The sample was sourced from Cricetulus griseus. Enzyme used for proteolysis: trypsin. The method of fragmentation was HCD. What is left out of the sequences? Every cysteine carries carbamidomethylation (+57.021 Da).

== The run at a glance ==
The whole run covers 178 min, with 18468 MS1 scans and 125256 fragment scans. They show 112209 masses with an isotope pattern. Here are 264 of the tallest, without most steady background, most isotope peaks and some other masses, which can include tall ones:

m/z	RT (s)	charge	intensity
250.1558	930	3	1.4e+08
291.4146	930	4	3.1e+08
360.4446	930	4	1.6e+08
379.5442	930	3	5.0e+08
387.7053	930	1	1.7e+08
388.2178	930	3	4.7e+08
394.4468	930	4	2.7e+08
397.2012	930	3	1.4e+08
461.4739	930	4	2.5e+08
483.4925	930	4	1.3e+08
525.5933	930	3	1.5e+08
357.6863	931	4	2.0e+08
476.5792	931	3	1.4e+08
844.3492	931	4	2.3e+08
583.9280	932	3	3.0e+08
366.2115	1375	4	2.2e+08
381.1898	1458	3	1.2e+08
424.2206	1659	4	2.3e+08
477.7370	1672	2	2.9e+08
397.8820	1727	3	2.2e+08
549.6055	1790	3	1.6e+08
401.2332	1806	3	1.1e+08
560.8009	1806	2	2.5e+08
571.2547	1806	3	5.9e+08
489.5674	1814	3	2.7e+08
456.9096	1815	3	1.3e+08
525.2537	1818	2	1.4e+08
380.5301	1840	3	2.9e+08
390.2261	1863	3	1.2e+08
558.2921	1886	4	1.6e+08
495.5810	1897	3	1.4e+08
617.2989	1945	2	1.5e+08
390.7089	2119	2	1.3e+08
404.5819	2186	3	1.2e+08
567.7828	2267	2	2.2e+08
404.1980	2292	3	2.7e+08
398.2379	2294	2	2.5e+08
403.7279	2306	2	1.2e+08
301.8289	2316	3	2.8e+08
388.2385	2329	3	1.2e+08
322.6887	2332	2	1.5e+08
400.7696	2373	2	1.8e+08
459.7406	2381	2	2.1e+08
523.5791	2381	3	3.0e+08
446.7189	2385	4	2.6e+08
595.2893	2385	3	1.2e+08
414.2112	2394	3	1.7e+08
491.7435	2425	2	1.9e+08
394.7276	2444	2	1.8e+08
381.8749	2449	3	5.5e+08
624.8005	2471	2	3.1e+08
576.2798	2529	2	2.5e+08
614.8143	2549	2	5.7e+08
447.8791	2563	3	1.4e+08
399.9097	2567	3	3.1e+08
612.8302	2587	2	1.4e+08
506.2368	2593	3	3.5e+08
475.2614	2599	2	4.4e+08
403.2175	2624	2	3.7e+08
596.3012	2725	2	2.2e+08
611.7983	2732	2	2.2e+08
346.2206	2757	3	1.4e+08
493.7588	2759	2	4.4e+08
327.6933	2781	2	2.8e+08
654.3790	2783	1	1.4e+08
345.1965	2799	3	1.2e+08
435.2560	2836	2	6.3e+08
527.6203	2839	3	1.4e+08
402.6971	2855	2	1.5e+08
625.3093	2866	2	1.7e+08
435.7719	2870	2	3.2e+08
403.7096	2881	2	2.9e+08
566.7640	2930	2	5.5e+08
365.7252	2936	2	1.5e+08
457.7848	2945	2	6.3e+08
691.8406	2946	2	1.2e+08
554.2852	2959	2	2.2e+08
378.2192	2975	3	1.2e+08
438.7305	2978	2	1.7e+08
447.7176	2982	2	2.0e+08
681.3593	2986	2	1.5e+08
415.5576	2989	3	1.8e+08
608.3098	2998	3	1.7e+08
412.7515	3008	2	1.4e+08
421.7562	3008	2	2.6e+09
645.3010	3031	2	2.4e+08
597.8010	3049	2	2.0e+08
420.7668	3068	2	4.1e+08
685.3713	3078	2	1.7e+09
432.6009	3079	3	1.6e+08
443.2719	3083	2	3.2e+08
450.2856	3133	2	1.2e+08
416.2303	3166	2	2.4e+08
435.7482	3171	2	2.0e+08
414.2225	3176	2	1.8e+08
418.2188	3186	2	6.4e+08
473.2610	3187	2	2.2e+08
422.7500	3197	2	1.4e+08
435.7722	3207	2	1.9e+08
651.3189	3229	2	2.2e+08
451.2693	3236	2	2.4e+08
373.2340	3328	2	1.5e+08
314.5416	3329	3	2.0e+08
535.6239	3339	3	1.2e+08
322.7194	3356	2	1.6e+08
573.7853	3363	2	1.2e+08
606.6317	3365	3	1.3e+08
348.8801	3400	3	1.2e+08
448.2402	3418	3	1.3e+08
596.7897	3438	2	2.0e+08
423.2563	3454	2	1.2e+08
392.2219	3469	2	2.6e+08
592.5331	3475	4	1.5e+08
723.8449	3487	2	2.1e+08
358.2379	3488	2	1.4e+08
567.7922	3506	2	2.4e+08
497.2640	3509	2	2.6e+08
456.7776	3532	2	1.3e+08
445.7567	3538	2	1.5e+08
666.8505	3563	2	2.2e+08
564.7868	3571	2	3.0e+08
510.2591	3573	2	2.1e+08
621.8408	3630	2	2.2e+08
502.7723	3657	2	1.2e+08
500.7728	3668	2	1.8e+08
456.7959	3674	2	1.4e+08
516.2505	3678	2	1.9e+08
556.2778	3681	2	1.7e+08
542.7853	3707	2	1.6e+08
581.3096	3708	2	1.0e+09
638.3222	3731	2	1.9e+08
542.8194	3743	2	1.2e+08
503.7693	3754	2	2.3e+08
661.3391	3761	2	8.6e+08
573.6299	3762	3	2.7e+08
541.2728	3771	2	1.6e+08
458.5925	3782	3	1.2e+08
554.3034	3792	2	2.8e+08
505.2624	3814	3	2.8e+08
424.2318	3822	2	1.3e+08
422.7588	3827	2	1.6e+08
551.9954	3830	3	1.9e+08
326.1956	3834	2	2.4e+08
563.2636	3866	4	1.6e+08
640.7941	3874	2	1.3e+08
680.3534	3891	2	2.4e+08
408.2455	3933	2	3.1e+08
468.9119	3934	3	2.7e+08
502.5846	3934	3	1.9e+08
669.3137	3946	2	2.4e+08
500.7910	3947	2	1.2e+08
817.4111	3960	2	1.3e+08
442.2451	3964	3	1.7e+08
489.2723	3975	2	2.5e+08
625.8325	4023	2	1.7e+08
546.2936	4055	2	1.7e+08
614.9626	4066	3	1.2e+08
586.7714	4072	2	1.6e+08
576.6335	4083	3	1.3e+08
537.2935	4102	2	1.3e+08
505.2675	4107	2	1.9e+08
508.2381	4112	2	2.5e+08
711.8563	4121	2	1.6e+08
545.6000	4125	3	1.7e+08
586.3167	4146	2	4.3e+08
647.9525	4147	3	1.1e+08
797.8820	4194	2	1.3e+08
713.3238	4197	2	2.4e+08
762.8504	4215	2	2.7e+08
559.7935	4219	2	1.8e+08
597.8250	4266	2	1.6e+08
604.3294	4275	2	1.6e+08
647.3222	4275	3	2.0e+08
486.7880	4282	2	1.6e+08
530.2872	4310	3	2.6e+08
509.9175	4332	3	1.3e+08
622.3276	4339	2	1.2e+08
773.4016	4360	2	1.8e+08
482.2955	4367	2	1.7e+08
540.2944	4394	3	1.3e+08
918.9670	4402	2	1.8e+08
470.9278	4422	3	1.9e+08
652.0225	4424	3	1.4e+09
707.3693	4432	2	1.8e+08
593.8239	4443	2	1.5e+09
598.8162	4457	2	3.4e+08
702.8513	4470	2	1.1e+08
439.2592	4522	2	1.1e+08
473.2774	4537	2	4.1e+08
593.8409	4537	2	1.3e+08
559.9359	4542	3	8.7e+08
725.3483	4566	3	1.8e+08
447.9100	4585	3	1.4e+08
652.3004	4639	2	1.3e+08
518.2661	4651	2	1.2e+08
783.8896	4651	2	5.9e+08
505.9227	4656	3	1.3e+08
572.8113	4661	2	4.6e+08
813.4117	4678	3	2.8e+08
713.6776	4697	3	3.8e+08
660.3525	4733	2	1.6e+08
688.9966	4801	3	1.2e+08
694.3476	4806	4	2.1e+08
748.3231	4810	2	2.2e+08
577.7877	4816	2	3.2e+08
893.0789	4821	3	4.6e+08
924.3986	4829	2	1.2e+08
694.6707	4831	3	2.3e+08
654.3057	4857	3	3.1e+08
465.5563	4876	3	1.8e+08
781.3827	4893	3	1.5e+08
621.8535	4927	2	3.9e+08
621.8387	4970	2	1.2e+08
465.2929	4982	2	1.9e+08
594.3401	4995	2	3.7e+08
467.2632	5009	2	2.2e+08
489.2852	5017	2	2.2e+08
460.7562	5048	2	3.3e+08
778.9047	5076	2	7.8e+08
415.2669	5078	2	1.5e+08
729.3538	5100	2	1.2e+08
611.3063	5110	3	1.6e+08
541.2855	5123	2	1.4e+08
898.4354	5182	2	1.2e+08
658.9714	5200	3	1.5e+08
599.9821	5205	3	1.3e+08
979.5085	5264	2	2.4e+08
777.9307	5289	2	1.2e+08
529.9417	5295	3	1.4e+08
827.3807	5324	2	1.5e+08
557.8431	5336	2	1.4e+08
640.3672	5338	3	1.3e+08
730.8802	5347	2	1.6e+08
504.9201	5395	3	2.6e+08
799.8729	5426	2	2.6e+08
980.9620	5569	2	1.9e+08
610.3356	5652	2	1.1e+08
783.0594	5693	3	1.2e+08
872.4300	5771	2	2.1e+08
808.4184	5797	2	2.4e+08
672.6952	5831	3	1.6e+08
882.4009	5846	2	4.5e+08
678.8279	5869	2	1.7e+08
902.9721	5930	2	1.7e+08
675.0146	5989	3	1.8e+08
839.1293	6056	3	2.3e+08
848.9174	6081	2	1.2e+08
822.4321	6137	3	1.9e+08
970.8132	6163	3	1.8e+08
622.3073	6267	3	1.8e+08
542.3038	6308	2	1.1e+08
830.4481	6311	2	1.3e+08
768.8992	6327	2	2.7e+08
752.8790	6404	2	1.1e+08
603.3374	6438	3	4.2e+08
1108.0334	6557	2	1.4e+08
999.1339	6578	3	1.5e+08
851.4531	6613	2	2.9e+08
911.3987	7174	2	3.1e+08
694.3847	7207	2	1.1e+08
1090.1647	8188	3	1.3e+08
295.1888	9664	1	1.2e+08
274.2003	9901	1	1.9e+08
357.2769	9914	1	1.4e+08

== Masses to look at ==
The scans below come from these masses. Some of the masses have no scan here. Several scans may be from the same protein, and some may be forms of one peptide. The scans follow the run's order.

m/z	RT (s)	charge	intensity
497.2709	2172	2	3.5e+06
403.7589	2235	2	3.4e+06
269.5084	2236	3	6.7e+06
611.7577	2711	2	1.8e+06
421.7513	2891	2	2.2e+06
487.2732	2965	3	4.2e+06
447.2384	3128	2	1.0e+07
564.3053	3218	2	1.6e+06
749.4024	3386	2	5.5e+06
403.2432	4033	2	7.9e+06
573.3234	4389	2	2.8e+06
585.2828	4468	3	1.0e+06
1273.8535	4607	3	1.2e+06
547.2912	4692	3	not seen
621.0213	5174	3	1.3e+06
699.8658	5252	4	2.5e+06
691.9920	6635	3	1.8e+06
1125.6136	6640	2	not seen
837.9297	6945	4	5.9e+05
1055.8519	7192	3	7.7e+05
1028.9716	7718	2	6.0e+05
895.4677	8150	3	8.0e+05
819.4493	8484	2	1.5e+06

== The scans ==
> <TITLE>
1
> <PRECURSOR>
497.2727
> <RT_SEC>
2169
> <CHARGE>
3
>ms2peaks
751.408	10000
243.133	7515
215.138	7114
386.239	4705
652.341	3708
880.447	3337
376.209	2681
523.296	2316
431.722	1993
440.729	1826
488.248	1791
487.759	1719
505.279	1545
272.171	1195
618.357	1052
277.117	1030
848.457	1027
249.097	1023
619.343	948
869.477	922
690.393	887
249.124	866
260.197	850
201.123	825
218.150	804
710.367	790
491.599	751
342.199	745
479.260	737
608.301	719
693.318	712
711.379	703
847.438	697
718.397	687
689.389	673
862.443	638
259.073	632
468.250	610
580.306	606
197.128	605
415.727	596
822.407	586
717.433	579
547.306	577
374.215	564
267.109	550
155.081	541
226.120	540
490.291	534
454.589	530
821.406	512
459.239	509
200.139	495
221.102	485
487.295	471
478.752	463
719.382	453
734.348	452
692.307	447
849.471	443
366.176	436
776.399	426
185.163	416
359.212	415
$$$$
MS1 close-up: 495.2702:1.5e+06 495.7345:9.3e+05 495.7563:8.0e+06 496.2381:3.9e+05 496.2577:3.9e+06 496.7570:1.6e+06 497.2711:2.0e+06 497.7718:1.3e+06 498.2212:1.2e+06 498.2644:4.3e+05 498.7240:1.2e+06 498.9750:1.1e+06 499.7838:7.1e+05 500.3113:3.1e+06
Candidate peptides: unknown

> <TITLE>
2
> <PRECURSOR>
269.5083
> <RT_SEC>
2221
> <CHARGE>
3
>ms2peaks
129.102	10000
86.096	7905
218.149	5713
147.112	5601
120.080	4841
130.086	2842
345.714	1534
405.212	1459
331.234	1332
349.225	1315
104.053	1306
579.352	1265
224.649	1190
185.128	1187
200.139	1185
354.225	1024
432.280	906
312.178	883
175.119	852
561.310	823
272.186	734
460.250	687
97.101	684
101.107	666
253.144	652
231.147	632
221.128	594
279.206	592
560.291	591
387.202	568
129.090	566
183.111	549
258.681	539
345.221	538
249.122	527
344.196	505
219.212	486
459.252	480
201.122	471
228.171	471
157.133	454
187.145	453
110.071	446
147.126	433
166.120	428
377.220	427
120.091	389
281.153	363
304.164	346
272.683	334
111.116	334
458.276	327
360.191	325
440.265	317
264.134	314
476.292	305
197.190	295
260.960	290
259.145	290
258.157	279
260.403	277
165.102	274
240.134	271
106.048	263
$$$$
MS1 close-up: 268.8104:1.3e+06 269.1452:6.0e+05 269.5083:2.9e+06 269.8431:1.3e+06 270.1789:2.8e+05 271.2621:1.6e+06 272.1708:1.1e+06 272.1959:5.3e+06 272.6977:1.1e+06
Candidate peptides:
1. VKFTLAK 99%
Assignments:
86.096  Imm-L/I
101.107  Imm-K
120.080  Imm-F
129.102  y1-H2O+
130.086  y1-NH3+
147.112  y1+
157.133  int(LA-CO)
166.120  y3++
185.128  int(LA)
200.139  y2-H2O+
201.122  y2-NH3+
218.149  y2+
221.128  int(FT-CO)
228.171  b2+
249.122  int(FT)
331.234  y3+
345.221  y6-H2O++
345.714  y6-NH3++
354.225  y6++
377.220  int(KFT)
432.280  y4+
458.276  b4-H2O+
459.252  b4-NH3+
476.292  b4+
579.352  y5+

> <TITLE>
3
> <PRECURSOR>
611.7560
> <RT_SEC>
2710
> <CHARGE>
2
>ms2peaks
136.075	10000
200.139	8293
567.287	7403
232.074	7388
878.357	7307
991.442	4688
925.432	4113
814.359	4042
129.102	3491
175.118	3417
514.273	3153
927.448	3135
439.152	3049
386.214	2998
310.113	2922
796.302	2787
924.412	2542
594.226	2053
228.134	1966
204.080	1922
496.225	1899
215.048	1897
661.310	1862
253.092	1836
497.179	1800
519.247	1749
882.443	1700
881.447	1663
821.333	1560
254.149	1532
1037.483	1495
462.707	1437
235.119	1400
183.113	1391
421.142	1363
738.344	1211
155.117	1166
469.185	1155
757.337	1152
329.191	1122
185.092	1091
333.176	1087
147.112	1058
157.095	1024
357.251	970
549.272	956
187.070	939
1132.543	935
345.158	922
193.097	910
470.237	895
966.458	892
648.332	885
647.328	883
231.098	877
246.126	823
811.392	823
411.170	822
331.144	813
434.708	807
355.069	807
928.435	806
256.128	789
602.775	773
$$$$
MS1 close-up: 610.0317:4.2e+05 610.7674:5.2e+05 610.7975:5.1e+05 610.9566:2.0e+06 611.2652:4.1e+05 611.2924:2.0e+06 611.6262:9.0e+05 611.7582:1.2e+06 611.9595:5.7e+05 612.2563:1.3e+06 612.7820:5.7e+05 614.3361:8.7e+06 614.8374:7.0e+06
Candidate peptides:
1. ACLGCM[Oxidation]GAGPGR 99%
Assignments:
175.118  y1+
204.080  a2+
232.074  b2+
329.191  y3+
331.144  int(CLG)
345.158  b3+
386.214  y4+
411.170  y8++
496.225  y10++
514.273  y6+
661.310  y7+
757.337  y8-CH4SO+
814.359  y9-CH4SO+
821.333  y8+
878.357  y9+
927.448  y10-CH4SO+
991.442  y10+

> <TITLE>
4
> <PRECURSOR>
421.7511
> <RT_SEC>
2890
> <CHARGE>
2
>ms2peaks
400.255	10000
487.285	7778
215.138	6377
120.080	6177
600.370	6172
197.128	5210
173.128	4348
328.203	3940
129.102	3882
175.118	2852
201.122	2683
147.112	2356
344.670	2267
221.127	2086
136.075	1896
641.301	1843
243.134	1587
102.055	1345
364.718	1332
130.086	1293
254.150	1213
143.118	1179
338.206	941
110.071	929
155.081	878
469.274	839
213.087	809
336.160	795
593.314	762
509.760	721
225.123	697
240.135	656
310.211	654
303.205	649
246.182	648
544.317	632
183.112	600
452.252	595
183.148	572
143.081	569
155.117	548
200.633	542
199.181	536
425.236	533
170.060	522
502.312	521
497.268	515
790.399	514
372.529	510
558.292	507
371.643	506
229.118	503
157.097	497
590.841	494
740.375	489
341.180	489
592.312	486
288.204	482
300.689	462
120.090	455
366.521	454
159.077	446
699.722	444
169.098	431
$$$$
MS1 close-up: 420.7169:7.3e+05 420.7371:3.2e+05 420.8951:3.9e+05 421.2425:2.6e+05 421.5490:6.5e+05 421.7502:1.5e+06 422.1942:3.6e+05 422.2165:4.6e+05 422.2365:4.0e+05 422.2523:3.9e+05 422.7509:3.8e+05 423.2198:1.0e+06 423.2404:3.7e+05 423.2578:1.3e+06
Candidate peptides:
1. ELLSPGVK 99%
Assignments:
102.055  a1+
129.102  y1-H2O+
130.086  y1-NH3+
147.112  y1+
155.081  int(PG)
157.097  int(GV)
173.128  int(LS-CO)
183.112  int(LS-H2O)
200.633  y4++
201.122  int(LS)
215.138  a2+
225.123  b2-H2O+
243.134  b2+
246.182  y2+
254.150  int(PGV)
300.689  y6++
303.205  y3+
338.206  b3-H2O+
341.180  int(SPGV)
400.255  y4+
425.236  b4-H2O+
469.274  y5-H2O+
487.285  y5+
600.370  y6+

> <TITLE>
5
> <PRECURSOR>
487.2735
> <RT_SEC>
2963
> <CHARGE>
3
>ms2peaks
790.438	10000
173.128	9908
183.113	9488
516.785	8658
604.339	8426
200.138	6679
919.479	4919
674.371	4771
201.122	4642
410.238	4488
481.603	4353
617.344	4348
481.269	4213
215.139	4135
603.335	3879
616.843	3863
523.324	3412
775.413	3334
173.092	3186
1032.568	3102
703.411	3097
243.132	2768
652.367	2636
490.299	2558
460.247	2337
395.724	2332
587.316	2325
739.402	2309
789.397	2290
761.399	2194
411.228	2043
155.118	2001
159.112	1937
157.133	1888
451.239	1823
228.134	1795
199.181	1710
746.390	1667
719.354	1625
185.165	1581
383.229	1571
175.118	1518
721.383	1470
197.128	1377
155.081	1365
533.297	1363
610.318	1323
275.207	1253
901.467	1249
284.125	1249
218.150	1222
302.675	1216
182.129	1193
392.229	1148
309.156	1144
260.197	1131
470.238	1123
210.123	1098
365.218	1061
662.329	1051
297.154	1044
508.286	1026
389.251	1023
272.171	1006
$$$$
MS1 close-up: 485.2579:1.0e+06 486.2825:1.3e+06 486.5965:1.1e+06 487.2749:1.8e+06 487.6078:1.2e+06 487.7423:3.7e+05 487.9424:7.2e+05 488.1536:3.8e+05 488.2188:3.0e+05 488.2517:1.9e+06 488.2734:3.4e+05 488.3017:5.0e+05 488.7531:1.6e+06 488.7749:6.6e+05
Candidate peptides:
1. QVSILESVNTNKK 99%
Assignments:
173.128  int(SI-CO)
183.113  int(SI-H2O)
200.138  a2+
201.122  int(SI)
210.123  b2-H2O+
215.139  int(LE-CO)
228.134  b2+
243.132  int(LE)
275.207  y2+
297.154  b3-H2O+
302.675  y5++
389.251  y3+
395.724  y7++
410.238  b4-H2O+
411.228  b4-NH3+
451.239  y8-H2O++
460.247  y8++
481.269  prec-H2O+++
481.603  prec-NH3+++
490.299  y4+
516.785  y9++
523.324  b5-H2O+
587.316  y5-NH3+
604.339  y5+
616.843  y11++
617.344  y11++ M+1
652.367  b6-H2O+
703.411  y6+
739.402  b7-H2O+
790.438  y7+
901.467  y8-H2O+
919.479  y8+
1032.568  y9+

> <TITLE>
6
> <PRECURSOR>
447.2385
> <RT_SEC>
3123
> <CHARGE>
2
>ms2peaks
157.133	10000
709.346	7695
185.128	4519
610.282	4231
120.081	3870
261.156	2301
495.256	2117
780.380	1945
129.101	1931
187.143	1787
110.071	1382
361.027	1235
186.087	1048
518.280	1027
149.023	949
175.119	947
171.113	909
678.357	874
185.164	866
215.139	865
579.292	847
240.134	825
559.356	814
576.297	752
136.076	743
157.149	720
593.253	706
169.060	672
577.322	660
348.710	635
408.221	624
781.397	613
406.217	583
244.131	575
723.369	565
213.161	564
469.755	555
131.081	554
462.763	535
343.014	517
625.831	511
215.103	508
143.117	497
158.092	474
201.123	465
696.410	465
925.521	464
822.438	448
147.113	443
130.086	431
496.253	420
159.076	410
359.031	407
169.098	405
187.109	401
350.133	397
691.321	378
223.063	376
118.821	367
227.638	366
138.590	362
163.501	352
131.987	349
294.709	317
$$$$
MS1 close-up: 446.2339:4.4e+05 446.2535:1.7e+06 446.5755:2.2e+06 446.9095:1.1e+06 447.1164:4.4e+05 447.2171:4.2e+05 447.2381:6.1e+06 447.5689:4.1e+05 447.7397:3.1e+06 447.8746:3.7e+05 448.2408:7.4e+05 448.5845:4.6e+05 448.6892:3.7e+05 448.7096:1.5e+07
Candidate peptides:
1. ALVDSFNK 99%
Assignments:
120.081  Imm-F
129.101  y1-H2O+
130.086  y1-NH3+
147.113  y1+
157.133  a2+
185.128  b2+
185.164  int(LV-CO)
187.109  int(VD-CO)
213.161  int(LV)
215.103  int(VD)
244.131  y2-NH3+
261.156  y2+
350.133  int(DSF)
408.221  y3+
495.256  y4+
593.253  y5-NH3+
610.282  y5+
709.346  y6+
822.438  y7+

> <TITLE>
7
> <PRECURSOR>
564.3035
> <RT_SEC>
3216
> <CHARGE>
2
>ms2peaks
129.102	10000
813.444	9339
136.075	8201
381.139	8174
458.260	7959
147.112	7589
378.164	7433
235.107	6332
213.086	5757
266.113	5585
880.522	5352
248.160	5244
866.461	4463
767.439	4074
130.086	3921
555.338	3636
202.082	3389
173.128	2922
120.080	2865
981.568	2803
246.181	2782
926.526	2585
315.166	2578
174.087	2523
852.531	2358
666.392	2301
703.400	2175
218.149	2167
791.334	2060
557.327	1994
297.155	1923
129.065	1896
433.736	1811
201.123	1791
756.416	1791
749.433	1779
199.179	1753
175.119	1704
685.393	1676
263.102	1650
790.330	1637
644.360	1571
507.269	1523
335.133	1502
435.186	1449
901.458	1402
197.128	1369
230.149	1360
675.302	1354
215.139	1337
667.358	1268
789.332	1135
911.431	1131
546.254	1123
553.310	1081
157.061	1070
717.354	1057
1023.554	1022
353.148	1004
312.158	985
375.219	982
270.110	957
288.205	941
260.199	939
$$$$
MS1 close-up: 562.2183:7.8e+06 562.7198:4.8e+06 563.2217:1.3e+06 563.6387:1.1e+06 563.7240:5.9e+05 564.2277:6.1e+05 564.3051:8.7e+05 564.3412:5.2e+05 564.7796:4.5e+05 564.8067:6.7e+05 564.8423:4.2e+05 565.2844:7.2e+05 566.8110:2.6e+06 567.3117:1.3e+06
Candidate peptides:
1. KEGGQLDGPVK 85%
Assignments:
129.102  y1-H2O+
130.086  y1-NH3+
147.112  y1+
230.149  a2+
246.181  y2+
297.155  b3-H2O+
315.166  b3+
756.416  y7+
813.444  y8+

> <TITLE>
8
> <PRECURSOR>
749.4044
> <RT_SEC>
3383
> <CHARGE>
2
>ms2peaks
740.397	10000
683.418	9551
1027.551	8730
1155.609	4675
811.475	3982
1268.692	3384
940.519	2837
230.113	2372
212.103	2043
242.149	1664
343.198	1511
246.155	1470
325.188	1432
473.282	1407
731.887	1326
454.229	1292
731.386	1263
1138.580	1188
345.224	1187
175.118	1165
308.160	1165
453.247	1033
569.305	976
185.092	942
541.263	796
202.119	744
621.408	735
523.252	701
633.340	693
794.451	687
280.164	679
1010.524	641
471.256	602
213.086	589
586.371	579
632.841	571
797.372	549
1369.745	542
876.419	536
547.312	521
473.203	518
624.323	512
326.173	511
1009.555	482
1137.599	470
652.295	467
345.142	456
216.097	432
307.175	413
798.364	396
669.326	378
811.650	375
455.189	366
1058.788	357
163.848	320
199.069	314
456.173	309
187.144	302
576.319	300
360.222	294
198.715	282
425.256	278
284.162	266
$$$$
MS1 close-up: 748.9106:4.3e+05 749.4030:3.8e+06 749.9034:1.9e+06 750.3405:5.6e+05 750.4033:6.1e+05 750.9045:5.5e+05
Candidate peptides:
1. QTLQSEQPLQVAR 99%
Assignments:
175.118  y1+
202.119  a2+
212.103  b2-H2O+
213.086  b2-NH3+
216.097  int(QS)
230.113  b2+
242.149  int(LQ)
246.155  y2+
325.188  b3-H2O+
326.173  b3-NH3+
343.198  b3+
345.142  int(QSE)
345.224  y3+
453.247  b4-H2O+
454.229  b4-NH3+
471.256  b4+
473.282  y4+
541.263  b5-NH3+
569.305  y10-H2O++
586.371  y5+
683.418  y6+
740.397  prec-H2O++
794.451  y7-NH3+
797.372  b7-H2O+
798.364  b7-NH3+
811.475  y7+
940.519  y8+
1010.524  y9-NH3+
1027.551  y9+
1137.599  y10-H2O+
1138.580  y10-NH3+
1155.609  y10+
1268.692  y11+
1369.745  y12+

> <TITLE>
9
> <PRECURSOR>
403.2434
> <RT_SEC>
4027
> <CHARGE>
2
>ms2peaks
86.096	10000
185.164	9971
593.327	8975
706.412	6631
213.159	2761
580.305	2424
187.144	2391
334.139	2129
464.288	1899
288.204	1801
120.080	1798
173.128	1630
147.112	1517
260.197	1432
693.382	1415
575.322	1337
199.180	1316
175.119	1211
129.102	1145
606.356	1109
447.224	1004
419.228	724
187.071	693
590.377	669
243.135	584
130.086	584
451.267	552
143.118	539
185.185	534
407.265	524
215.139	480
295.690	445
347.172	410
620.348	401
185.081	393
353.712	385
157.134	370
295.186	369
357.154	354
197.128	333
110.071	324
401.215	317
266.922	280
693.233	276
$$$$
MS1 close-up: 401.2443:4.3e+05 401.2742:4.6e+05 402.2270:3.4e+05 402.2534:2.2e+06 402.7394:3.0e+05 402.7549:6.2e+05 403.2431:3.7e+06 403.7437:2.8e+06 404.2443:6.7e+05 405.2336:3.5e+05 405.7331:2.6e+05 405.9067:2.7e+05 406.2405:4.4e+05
Candidate peptides:
1. VLEGFIK 99%
Assignments:
86.096  Imm-L/I
120.080  Imm-F
129.102  y1-H2O+
130.086  y1-NH3+
147.112  y1+
185.164  a2+
187.071  int(EG)
213.159  b2+
215.139  int(LE-CO)
243.135  int(LE)
260.197  y2+
334.139  int(EGF)
353.712  y6++
407.265  y3+
447.224  int(LEGF)
464.288  y4+
575.322  y5-H2O+
593.327  y5+
706.412  y6+

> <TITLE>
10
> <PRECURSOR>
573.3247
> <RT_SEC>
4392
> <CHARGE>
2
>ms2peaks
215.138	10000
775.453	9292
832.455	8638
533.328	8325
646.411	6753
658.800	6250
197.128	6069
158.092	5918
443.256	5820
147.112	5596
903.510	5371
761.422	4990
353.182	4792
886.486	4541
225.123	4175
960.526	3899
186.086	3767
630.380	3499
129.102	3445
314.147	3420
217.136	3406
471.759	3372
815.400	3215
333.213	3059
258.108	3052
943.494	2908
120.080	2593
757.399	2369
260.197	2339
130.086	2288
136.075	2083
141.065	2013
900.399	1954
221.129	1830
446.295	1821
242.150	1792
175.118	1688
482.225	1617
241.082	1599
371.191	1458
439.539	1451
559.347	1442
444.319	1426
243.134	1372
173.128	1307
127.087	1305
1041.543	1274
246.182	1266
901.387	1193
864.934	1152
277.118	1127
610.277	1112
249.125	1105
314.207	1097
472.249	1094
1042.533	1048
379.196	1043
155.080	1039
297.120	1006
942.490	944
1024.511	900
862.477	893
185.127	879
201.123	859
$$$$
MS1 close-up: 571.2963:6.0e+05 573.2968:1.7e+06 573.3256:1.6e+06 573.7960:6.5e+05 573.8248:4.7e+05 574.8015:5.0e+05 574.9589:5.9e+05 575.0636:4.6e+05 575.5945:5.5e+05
Candidate peptides:
1. ELQELSLSVK 99%
Assignments:
129.102  y1-H2O+
130.086  y1-NH3+
147.112  y1+
173.128  int(LS-CO)
201.123  int(LS)
215.138  a2+
225.123  b2-H2O+
242.150  int(LQ)
243.134  b2+
246.182  y2+
258.108  int(QE)
314.207  int(LSL)
333.213  y3+
353.182  b3-H2O+
371.191  b3+
443.256  y8-H2O++
446.295  y4+
482.225  b4-H2O+
533.328  y5+
646.411  y6+
775.453  y7+
886.486  y8-NH3+
903.510  y8+
Apparently also in the isolation window: NAQAMADALLK [z=2] - b2+ 186.086, y2+ 260.197, b3+ 314.147, y4+ 444.319, y5+ 559.347, y6+ 630.380, y7+ 761.422, y8+ 832.455

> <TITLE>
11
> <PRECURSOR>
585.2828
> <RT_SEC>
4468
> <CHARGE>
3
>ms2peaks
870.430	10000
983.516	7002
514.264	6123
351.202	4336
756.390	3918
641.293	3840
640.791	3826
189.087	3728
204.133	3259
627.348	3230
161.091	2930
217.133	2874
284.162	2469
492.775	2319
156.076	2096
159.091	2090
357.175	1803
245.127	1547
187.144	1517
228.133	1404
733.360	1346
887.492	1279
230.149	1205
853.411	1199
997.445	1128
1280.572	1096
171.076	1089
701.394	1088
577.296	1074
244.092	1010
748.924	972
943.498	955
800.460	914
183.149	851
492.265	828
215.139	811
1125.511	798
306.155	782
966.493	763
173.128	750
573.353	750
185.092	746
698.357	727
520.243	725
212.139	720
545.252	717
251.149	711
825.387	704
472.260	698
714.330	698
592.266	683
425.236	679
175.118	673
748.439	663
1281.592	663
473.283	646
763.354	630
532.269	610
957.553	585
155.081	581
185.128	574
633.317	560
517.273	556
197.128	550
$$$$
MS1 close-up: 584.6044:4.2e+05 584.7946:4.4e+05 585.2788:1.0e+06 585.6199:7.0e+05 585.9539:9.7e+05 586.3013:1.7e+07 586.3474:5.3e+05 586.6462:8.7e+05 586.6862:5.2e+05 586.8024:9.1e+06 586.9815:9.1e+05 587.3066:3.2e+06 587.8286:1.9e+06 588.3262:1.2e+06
Candidate peptides:
1. TKPFPWGDGNHTLFH 90%
Assignments:
156.076  y1+
159.091  Imm-W
212.139  b2-H2O+
230.149  b2+
517.273  y4+
592.266  y10++
640.791  y11++
641.293  y11++ M+1
714.330  y12++
825.387  y7+
997.445  y9+
1280.572  y11+

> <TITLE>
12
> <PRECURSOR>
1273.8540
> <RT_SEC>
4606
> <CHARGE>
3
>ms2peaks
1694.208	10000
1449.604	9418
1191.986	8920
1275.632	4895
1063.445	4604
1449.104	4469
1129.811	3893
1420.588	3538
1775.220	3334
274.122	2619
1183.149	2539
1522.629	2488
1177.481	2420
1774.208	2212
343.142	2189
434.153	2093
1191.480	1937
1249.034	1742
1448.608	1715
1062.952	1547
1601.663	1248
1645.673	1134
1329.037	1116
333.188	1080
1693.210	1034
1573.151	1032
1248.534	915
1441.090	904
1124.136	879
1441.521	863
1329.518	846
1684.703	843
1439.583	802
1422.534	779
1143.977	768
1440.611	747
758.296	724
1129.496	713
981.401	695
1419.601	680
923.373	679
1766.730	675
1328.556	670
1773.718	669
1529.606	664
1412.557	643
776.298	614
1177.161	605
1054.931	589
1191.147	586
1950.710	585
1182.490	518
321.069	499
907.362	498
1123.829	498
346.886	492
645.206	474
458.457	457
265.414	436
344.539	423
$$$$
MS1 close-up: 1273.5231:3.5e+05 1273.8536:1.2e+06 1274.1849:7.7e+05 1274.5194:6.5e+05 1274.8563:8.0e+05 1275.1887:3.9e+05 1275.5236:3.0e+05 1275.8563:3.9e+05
Candidate peptides:
1. LCCPSGTFGPSCLPCPGGTERPCGGYGQ[Deamidated]CEGEGTR 75%
Assignments:
274.122  b2+
333.188  y3+
434.153  b3+
758.296  b7-H2O+
776.298  b7+
907.362  y16++
923.373  b8+
1054.931  y20-NH3++
1063.445  y20++
1191.986  y22++
1248.534  y23++
1249.034  y23++ M+1
1328.556  y24++
1419.601  b13-H2O+
1420.588  y26++
1449.104  y27++
1449.604  y27++ M+1
1522.629  y28++
1573.151  y29++
1601.663  y30++
1684.703  y15+
1773.718  y33++
1774.208  y33++ M+1

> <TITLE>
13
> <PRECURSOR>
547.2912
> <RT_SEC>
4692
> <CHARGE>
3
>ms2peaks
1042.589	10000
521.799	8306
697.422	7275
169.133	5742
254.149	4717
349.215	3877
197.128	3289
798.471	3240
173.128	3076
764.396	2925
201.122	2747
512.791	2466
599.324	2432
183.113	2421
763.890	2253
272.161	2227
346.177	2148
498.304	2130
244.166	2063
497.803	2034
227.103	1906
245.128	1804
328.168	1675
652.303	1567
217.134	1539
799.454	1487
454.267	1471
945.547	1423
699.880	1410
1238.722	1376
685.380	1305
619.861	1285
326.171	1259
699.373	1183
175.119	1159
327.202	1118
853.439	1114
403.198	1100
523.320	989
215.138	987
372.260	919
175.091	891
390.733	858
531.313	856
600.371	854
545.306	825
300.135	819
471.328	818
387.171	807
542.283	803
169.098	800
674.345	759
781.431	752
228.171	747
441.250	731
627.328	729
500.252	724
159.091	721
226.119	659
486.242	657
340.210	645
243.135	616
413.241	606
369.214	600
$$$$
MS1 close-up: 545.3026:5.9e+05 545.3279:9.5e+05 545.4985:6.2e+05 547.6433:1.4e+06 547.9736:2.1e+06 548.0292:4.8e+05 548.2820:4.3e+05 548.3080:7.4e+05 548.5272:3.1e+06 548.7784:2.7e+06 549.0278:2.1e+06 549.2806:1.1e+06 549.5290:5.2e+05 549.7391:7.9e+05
Candidate peptides:
1. IEDRIPELEQLER 90%
Assignments:
175.119  y1+
215.138  a2+
243.135  b2+
545.306  y4+
674.345  y5+
699.373  y11++
699.880  y11++ M+1
763.890  y12++
764.396  y12++ M+1
853.439  b7+

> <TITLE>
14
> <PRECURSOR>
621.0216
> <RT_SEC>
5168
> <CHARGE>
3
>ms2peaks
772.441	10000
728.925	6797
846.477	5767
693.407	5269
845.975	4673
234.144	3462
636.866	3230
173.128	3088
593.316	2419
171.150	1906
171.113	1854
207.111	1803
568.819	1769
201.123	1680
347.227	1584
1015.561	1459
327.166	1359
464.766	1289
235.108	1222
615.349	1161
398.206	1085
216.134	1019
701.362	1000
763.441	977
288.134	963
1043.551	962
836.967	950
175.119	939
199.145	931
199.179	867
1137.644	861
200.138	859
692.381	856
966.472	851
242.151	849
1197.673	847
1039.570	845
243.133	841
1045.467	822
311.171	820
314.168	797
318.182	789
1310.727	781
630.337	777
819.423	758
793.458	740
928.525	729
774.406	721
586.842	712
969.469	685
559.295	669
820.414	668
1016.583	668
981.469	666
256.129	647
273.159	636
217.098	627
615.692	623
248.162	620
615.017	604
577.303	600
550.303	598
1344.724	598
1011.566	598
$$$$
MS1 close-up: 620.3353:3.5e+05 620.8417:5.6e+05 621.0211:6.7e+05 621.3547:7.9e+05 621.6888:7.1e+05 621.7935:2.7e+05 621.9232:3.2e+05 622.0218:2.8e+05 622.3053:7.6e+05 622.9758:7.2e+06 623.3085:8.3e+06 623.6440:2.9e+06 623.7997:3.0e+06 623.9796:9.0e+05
Candidate peptides:
1. GLFSAITRPTAVNSVISK 90%
Assignments:
171.113  b2+
173.128  int(IS-CO)
201.123  int(IS)
207.111  int(FS-CO)
216.134  y2-H2O+
217.098  int(FS-H2O)
234.144  y2+
235.108  int(FS)
318.182  b3+
347.227  y3+
615.017  prec-H2O+++
615.349  prec-NH3+++
636.866  y12++
693.407  y13++
728.925  y14++
763.441  y15-H2O++
772.441  y15++
836.967  y16-H2O++
845.975  y16++
846.477  b8+
1310.727  b13-H2O+

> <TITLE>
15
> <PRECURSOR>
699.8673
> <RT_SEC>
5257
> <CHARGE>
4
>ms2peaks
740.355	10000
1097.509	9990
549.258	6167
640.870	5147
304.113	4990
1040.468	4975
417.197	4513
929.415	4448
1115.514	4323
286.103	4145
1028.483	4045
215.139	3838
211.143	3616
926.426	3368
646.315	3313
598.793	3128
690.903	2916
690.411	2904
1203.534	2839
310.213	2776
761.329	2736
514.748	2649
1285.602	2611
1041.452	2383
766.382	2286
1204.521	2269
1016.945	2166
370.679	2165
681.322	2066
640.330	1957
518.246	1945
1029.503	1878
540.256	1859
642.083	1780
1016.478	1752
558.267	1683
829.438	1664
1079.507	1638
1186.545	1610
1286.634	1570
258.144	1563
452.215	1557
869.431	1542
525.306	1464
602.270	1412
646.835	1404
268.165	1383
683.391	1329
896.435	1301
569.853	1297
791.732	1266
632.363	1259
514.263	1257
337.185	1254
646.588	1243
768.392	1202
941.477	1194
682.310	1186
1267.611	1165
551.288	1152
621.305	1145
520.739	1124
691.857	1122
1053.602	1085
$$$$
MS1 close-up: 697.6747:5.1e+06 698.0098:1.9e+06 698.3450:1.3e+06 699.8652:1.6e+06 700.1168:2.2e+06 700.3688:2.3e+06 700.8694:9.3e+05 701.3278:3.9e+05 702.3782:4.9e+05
Candidate peptides:
1. LTPLVLKPFGNSINVYNGEPEHTEK 90%
Assignments:
215.139  b2+
258.144  y2-H2O+
310.213  int(PLV)
370.679  y6++
514.263  y4+
520.739  y9++
602.270  y10++
740.355  y6+
926.426  y8+
1016.478  y18++
1040.468  y9+
1203.534  y10+

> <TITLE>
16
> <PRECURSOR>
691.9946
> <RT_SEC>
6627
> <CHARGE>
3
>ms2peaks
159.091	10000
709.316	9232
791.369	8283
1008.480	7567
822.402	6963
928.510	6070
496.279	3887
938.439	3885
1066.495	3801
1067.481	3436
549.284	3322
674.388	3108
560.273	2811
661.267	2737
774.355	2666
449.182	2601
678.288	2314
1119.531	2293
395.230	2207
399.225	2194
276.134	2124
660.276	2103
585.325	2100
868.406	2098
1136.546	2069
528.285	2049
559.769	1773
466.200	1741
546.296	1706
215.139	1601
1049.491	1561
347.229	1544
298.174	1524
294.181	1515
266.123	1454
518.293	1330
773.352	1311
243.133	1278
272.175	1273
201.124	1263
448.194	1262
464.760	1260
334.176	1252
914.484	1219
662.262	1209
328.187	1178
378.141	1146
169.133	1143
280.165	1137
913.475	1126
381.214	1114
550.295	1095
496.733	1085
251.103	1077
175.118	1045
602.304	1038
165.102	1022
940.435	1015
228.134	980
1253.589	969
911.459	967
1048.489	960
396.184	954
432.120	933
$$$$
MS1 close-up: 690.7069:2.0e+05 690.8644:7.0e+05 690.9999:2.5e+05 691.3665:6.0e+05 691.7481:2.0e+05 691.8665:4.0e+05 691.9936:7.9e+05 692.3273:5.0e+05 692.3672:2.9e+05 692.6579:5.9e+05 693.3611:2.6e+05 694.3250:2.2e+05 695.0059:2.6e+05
Candidate peptides:
1. QHEAPDLFQWLCSDSLK 99%
Assignments:
159.091  Imm-W
201.124  int(SL)
266.123  b2+
276.134  int(FQ)
347.229  y3+
378.141  b3-NH3+
396.184  b7++
448.194  b4-H2O+
449.182  b4-NH3+
466.200  b4+
549.284  y5+
559.769  y9-H2O++
660.276  b6-H2O+
661.267  b6-NH3+
678.288  b6+
709.316  y6+
773.352  b7-H2O+
774.355  b7-NH3+
791.369  b7+
822.402  y7+
938.439  b8+
1008.480  y8+
1048.489  b9-H2O+
1066.495  b9+
1119.531  y9-NH3+
1136.546  y9+

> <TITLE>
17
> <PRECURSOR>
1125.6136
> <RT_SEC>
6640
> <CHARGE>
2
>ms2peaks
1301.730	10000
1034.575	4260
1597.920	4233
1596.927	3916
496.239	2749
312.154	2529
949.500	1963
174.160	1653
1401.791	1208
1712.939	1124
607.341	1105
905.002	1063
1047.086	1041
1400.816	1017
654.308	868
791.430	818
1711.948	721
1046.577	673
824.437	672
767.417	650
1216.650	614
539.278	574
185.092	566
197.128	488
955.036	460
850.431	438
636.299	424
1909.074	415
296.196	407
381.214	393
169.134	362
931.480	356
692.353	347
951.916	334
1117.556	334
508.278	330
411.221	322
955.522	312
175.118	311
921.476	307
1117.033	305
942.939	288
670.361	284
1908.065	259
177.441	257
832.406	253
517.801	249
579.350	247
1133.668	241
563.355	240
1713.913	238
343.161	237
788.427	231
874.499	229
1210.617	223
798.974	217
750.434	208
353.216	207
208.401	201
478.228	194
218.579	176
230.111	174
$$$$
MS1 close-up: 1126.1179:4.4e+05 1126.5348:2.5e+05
Candidate peptides:
1. ASPSPVDPVVPAVPIGPPPPGFR 99%
Assignments:
169.134  int(PV-CO)
175.118  y1+
185.092  int(SP)
197.128  int(PV)
296.196  int(PVV)
312.154  int(PVD)
343.161  b4+
381.214  int(PSPV)
411.221  int(VDPV)
496.239  int(PSPVD)
508.278  int(PVDPV)
539.278  b6+
563.355  int(PVVPAV)
607.341  int(PVDPVV)
636.299  b7-H2O+
654.308  b7+
670.361  y6+
750.434  y15++
767.417  y7+
798.974  y16++
824.437  y8+
832.406  b9-H2O+
850.431  b9+
931.480  b10-H2O+
949.500  b10+
1034.575  y10+
1046.577  y21++
1047.086  y21++ M+1
1216.650  b13+
1301.730  y13+
1400.816  y14+
1596.927  y16+
1597.920  y16+ M+1
1711.948  y17+
1712.939  y17+ M+1
1908.065  y19+
1909.074  y19+ M+1

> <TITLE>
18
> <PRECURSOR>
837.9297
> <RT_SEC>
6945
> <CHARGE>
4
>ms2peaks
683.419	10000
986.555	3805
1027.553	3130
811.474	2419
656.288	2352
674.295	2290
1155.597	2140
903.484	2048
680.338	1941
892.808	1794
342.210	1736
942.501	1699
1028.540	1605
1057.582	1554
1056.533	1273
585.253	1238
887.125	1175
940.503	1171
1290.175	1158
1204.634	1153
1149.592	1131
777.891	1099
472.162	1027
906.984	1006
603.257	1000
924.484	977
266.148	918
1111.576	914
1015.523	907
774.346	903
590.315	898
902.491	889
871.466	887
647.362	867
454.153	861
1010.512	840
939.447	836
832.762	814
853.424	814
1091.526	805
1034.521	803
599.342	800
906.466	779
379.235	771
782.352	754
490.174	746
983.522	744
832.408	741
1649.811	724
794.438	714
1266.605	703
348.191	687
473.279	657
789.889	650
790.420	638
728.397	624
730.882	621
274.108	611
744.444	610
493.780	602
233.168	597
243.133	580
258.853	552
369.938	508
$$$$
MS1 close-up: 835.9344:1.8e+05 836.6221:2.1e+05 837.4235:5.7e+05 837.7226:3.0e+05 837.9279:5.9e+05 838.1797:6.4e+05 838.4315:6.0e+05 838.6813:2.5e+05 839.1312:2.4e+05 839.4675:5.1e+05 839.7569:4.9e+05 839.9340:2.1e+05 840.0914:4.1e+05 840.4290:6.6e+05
Compared with scan 8, this peptide measures about 1850.90 Da heavier. The peaks in common include scan 8's y4+, y6+, y7+, y8+, y9+ and y10+.
Candidate peptides:
1. ESDTGLAPPALWDLAADKQTLQSEQPLQVAR 90%
Assignments:
266.148  int(APP)
342.210  y6++
472.162  b5-H2O+
473.279  y4+
490.174  b5+
585.253  b6-H2O+
603.257  b6+
656.288  b7-H2O+
674.295  b7+
680.338  int(PPALWD)
683.419  y6+
794.438  y7-NH3+
811.474  y7+
906.466  y16++
939.447  b10+
940.503  y8+
1010.512  y9-NH3+
1027.553  y9+
1034.521  b11-H2O+
1155.597  y10+

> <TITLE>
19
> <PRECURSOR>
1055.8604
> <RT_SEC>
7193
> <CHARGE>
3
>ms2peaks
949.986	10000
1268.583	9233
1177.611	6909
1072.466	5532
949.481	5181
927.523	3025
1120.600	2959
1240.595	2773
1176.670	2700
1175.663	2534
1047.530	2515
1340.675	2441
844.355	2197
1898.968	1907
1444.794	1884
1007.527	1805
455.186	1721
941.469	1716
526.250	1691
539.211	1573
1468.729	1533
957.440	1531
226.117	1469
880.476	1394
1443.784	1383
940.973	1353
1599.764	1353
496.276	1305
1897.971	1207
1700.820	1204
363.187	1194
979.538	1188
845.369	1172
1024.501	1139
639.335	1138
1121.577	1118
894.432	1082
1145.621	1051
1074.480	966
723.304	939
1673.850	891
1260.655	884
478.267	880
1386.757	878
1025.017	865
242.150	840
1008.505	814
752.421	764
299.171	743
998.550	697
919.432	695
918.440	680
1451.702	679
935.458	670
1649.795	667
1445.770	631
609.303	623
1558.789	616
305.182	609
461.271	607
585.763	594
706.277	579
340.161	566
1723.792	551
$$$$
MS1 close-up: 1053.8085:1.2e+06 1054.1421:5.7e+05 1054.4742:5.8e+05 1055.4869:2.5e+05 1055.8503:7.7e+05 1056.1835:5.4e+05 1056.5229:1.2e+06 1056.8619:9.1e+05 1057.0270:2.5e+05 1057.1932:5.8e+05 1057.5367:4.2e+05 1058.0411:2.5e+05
Candidate peptides:
1. DRAEWADIDPVPQNDGPNPVVQIIYSEK 90%
Assignments:
340.161  int(PQN)
363.187  y3+
455.186  b4-NH3+
526.250  y4+
639.335  y5+
752.421  y6+
844.355  b7+
880.476  y7+
940.973  y17-NH3++
941.469  y17-NH3++ M+1
949.481  y17++
949.986  y17++ M+1
957.440  b8+
979.538  y8+
1047.530  y19++
1072.466  b9+
1175.663  y10+
1176.670  y10+ M+1
1240.595  a11+
1268.583  b11+
1386.757  y12+
1443.784  y13+
1444.794  y13+ M+1
1558.789  y14+
1897.971  y17+
1898.968  y17+ M+1
Apparently also in the isolation window: TGEGEHAVLLLPGMLGSGSTDFAPQLQSLNK [z=3] - y4+ 461.271, b9+ 894.432, y8+ 927.523, b11+ 1120.600, y10+ 1145.621, y11+ 1260.655

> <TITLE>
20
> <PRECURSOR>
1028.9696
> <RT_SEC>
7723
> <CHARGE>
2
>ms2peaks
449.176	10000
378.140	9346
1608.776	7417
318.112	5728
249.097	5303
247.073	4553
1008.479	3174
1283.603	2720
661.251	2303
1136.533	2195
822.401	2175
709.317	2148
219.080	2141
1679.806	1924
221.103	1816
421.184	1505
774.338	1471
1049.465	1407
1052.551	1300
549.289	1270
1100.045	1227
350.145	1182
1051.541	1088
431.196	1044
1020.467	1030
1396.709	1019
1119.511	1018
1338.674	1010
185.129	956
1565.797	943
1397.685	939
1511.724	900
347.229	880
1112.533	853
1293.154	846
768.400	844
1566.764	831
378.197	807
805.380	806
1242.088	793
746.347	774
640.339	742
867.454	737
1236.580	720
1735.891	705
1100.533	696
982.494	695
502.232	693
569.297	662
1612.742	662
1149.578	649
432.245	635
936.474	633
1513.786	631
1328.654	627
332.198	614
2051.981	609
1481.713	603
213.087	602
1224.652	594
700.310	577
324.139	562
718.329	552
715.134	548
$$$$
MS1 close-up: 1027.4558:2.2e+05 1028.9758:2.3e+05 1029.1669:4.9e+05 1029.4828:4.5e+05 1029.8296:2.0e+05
Compared with scan 16, this peptide measures about 17.04 Da lighter. The peaks in common include that scan's y3+, y5+, y6+, y7+, y8+ and y9+. Moved by the same mass: scan 16's b6+ to 661.251, b7+ to 774.338, b9+ to 1049.465.
Candidate peptides:
1. [Gln->pyro-Glu]-QHEAPDLFQWLCSDSLK 99%
Assignments:
213.087  int(PD)
221.103  a2+
249.097  b2+
347.229  y3+
350.145  a3+
378.140  b3+
421.184  a4+
449.176  b4+
549.289  y5+
661.251  b6+
709.317  y6+
746.347  a7+
774.338  b7+
805.380  y7-NH3+
822.401  y7+
1008.479  y8+
1020.467  prec-NH3++
1049.465  b9+
1119.511  y9-NH3+
1136.533  y9+
1283.603  y10+
1396.709  y11+
1511.724  y12+
1608.776  y13+
1679.806  y14+

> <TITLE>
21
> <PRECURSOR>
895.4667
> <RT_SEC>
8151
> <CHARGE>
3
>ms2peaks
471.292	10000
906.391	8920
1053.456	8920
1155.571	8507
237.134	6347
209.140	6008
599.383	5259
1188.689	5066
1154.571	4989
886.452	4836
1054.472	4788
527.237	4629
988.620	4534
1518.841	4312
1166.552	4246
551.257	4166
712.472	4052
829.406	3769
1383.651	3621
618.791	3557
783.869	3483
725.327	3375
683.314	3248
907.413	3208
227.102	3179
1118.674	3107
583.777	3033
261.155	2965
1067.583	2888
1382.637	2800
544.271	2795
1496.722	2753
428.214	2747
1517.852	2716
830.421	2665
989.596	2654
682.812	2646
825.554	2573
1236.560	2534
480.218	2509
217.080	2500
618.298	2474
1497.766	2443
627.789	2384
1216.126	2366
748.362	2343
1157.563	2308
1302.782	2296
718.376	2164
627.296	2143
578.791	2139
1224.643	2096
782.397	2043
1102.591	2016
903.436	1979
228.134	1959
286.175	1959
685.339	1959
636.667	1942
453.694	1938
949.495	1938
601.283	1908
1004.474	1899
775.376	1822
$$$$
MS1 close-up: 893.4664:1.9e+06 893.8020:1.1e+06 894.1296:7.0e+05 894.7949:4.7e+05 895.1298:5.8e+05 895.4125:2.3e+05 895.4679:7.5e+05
Candidate peptides:
1. HVQDAPEEFISELAEYLIKPLNK as its M+1 isotope 99%
Assignments:
209.140  a2+
217.080  int(SE)
227.102  int(PE)
228.134  int(VQ)
237.134  b2+
261.155  y2+
453.694  b8++
471.292  y4+
480.218  b4+
527.237  b9++
551.257  b5+
583.777  b10++
599.383  y5+
618.298  b11-H2O++
627.296  b11++
682.812  b12-H2O++
683.314  b12-H2O++ M+1
712.472  y6+
748.362  b13++
783.869  b14++
825.554  y7+
906.391  b8+
988.620  y8+
1053.456  b9+
1102.591  y19++
1155.571  b20++
1166.552  b10+
1188.689  y10+
1236.560  b11-NH3+
1382.637  b12+
1383.651  b12+ M+1
1517.852  y13+

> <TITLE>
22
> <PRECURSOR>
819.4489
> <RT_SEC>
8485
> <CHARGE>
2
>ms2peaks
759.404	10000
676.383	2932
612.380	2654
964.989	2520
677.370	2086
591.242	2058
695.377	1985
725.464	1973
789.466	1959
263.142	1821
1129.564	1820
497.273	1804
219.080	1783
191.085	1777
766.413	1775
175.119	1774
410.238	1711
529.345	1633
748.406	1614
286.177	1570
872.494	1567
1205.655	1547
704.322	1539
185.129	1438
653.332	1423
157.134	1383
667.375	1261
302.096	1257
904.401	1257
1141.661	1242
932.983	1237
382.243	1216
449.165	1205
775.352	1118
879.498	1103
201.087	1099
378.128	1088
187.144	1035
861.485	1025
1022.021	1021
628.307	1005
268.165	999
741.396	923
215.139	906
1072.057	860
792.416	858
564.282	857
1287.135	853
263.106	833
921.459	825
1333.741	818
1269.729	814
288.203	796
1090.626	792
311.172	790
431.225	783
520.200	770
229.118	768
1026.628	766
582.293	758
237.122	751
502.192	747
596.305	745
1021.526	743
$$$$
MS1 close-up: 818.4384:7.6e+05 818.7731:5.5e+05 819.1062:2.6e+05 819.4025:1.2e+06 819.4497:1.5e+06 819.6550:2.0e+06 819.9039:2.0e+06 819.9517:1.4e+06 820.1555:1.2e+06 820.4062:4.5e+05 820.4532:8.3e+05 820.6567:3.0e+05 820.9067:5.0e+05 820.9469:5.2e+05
Candidate peptides:
1. ALTYFVALPGVGVSML 90%
Assignments:
157.134  a2+
185.129  b2+
263.142  y2+
268.165  b3-H2O+
286.177  b3+
311.172  int(PGVG)
410.238  int(PGVGV)
431.225  b4-H2O+
497.273  int(PGVGVS)
596.305  b5+
677.370  b6-H2O+
695.377  b6+
741.396  y8-H2O+
748.406  b7-H2O+
759.404  y8+
766.413  b7+
861.485  b8-H2O+
872.494  y9+
879.498  b8+

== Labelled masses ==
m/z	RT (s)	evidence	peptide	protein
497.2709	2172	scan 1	no label	-
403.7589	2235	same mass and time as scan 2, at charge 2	VKFTLAK	Rps9
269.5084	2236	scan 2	VKFTLAK	Rps9
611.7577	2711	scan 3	ACLGCM[Oxidation]GAGPGR	Creld1
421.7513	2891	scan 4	ELLSPGVK	Usp10
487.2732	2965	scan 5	QVSILESVNTNKK	Ufl1
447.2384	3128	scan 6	ALVDSFNK	Creld1
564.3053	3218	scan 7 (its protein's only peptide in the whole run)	KEGGQLDGPVK	Ppp3cc (rests on one peptide)
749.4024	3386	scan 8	QTLQSEQPLQVAR	Psmc2
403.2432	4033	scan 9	VLEGFIK	Creld1
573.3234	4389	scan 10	ELQELSLSVK	Ufl1
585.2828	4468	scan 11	TKPFPWGDGNHTLFH	Cytochrome c oxidase subunit (A0A3L7HME4)
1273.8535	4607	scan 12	LCCPSGTFGPSCLPCPGGTERPCGGYGQ[Deamidated]CEGEGTR (uncertain)	Creld1, if the peptide is right
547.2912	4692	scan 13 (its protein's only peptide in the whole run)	IEDRIPELEQLER	Utp6 (rests on one peptide)
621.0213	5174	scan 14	GLFSAITRPTAVNSVISK	Ufl1
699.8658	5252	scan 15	LTPLVLKPFGNSINVYNGEPEHTEK	Lbr
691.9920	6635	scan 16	QHEAPDLFQWLCSDSLK	Creld1
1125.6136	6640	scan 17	ASPSPVDPVVPAVPIGPPPPGFR	Pyruvate carboxylase (A0A8C2LM04)
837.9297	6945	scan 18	ESDTGLAPPALWDLAADKQTLQSEQPLQVAR	Psmc2
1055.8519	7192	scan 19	DRAEWADIDPVPQNDGPNPVVQIIYSEK	Fnta
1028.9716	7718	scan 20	[Gln->pyro-Glu]-QHEAPDLFQWLCSDSLK	Creld1
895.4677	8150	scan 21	HVQDAPEEFISELAEYLIKPLNK as its M+1 isotope	Ufl1
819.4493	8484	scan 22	ALTYFVALPGVGVSML	Cytochrome c oxidase subunit (A0A3L7HME4)

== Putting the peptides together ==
- Scans 3, 6, 9, 16 and 20: 4 peptides of protein disulfide-isomerase (Creld1, G3GX32). These scans cover residues 51-58, 124-140, 277-288 and 412-418 of its 420 residues. Scan 12 may belong here too.
- Scans 5, 10, 14 and 21: 4 peptides of E3 UFM1-protein ligase 1 (Ufl1, A0A8C2LM00). These scans cover residues 192-209, 403-415, 489-511 and 770-779 of its 793 residues.
- Scans 8 and 18: 2 peptides of 26S proteasome regulatory subunit 7 (Psmc2, A0A8C2MQN7). These scans cover residues 67-97 of its 433 residues.
- Scans 11 and 22: 2 peptides of Cytochrome c oxidase subunit (A0A3L7HME4). These scans cover residues 86-101 and 127-141 of its 155 residues.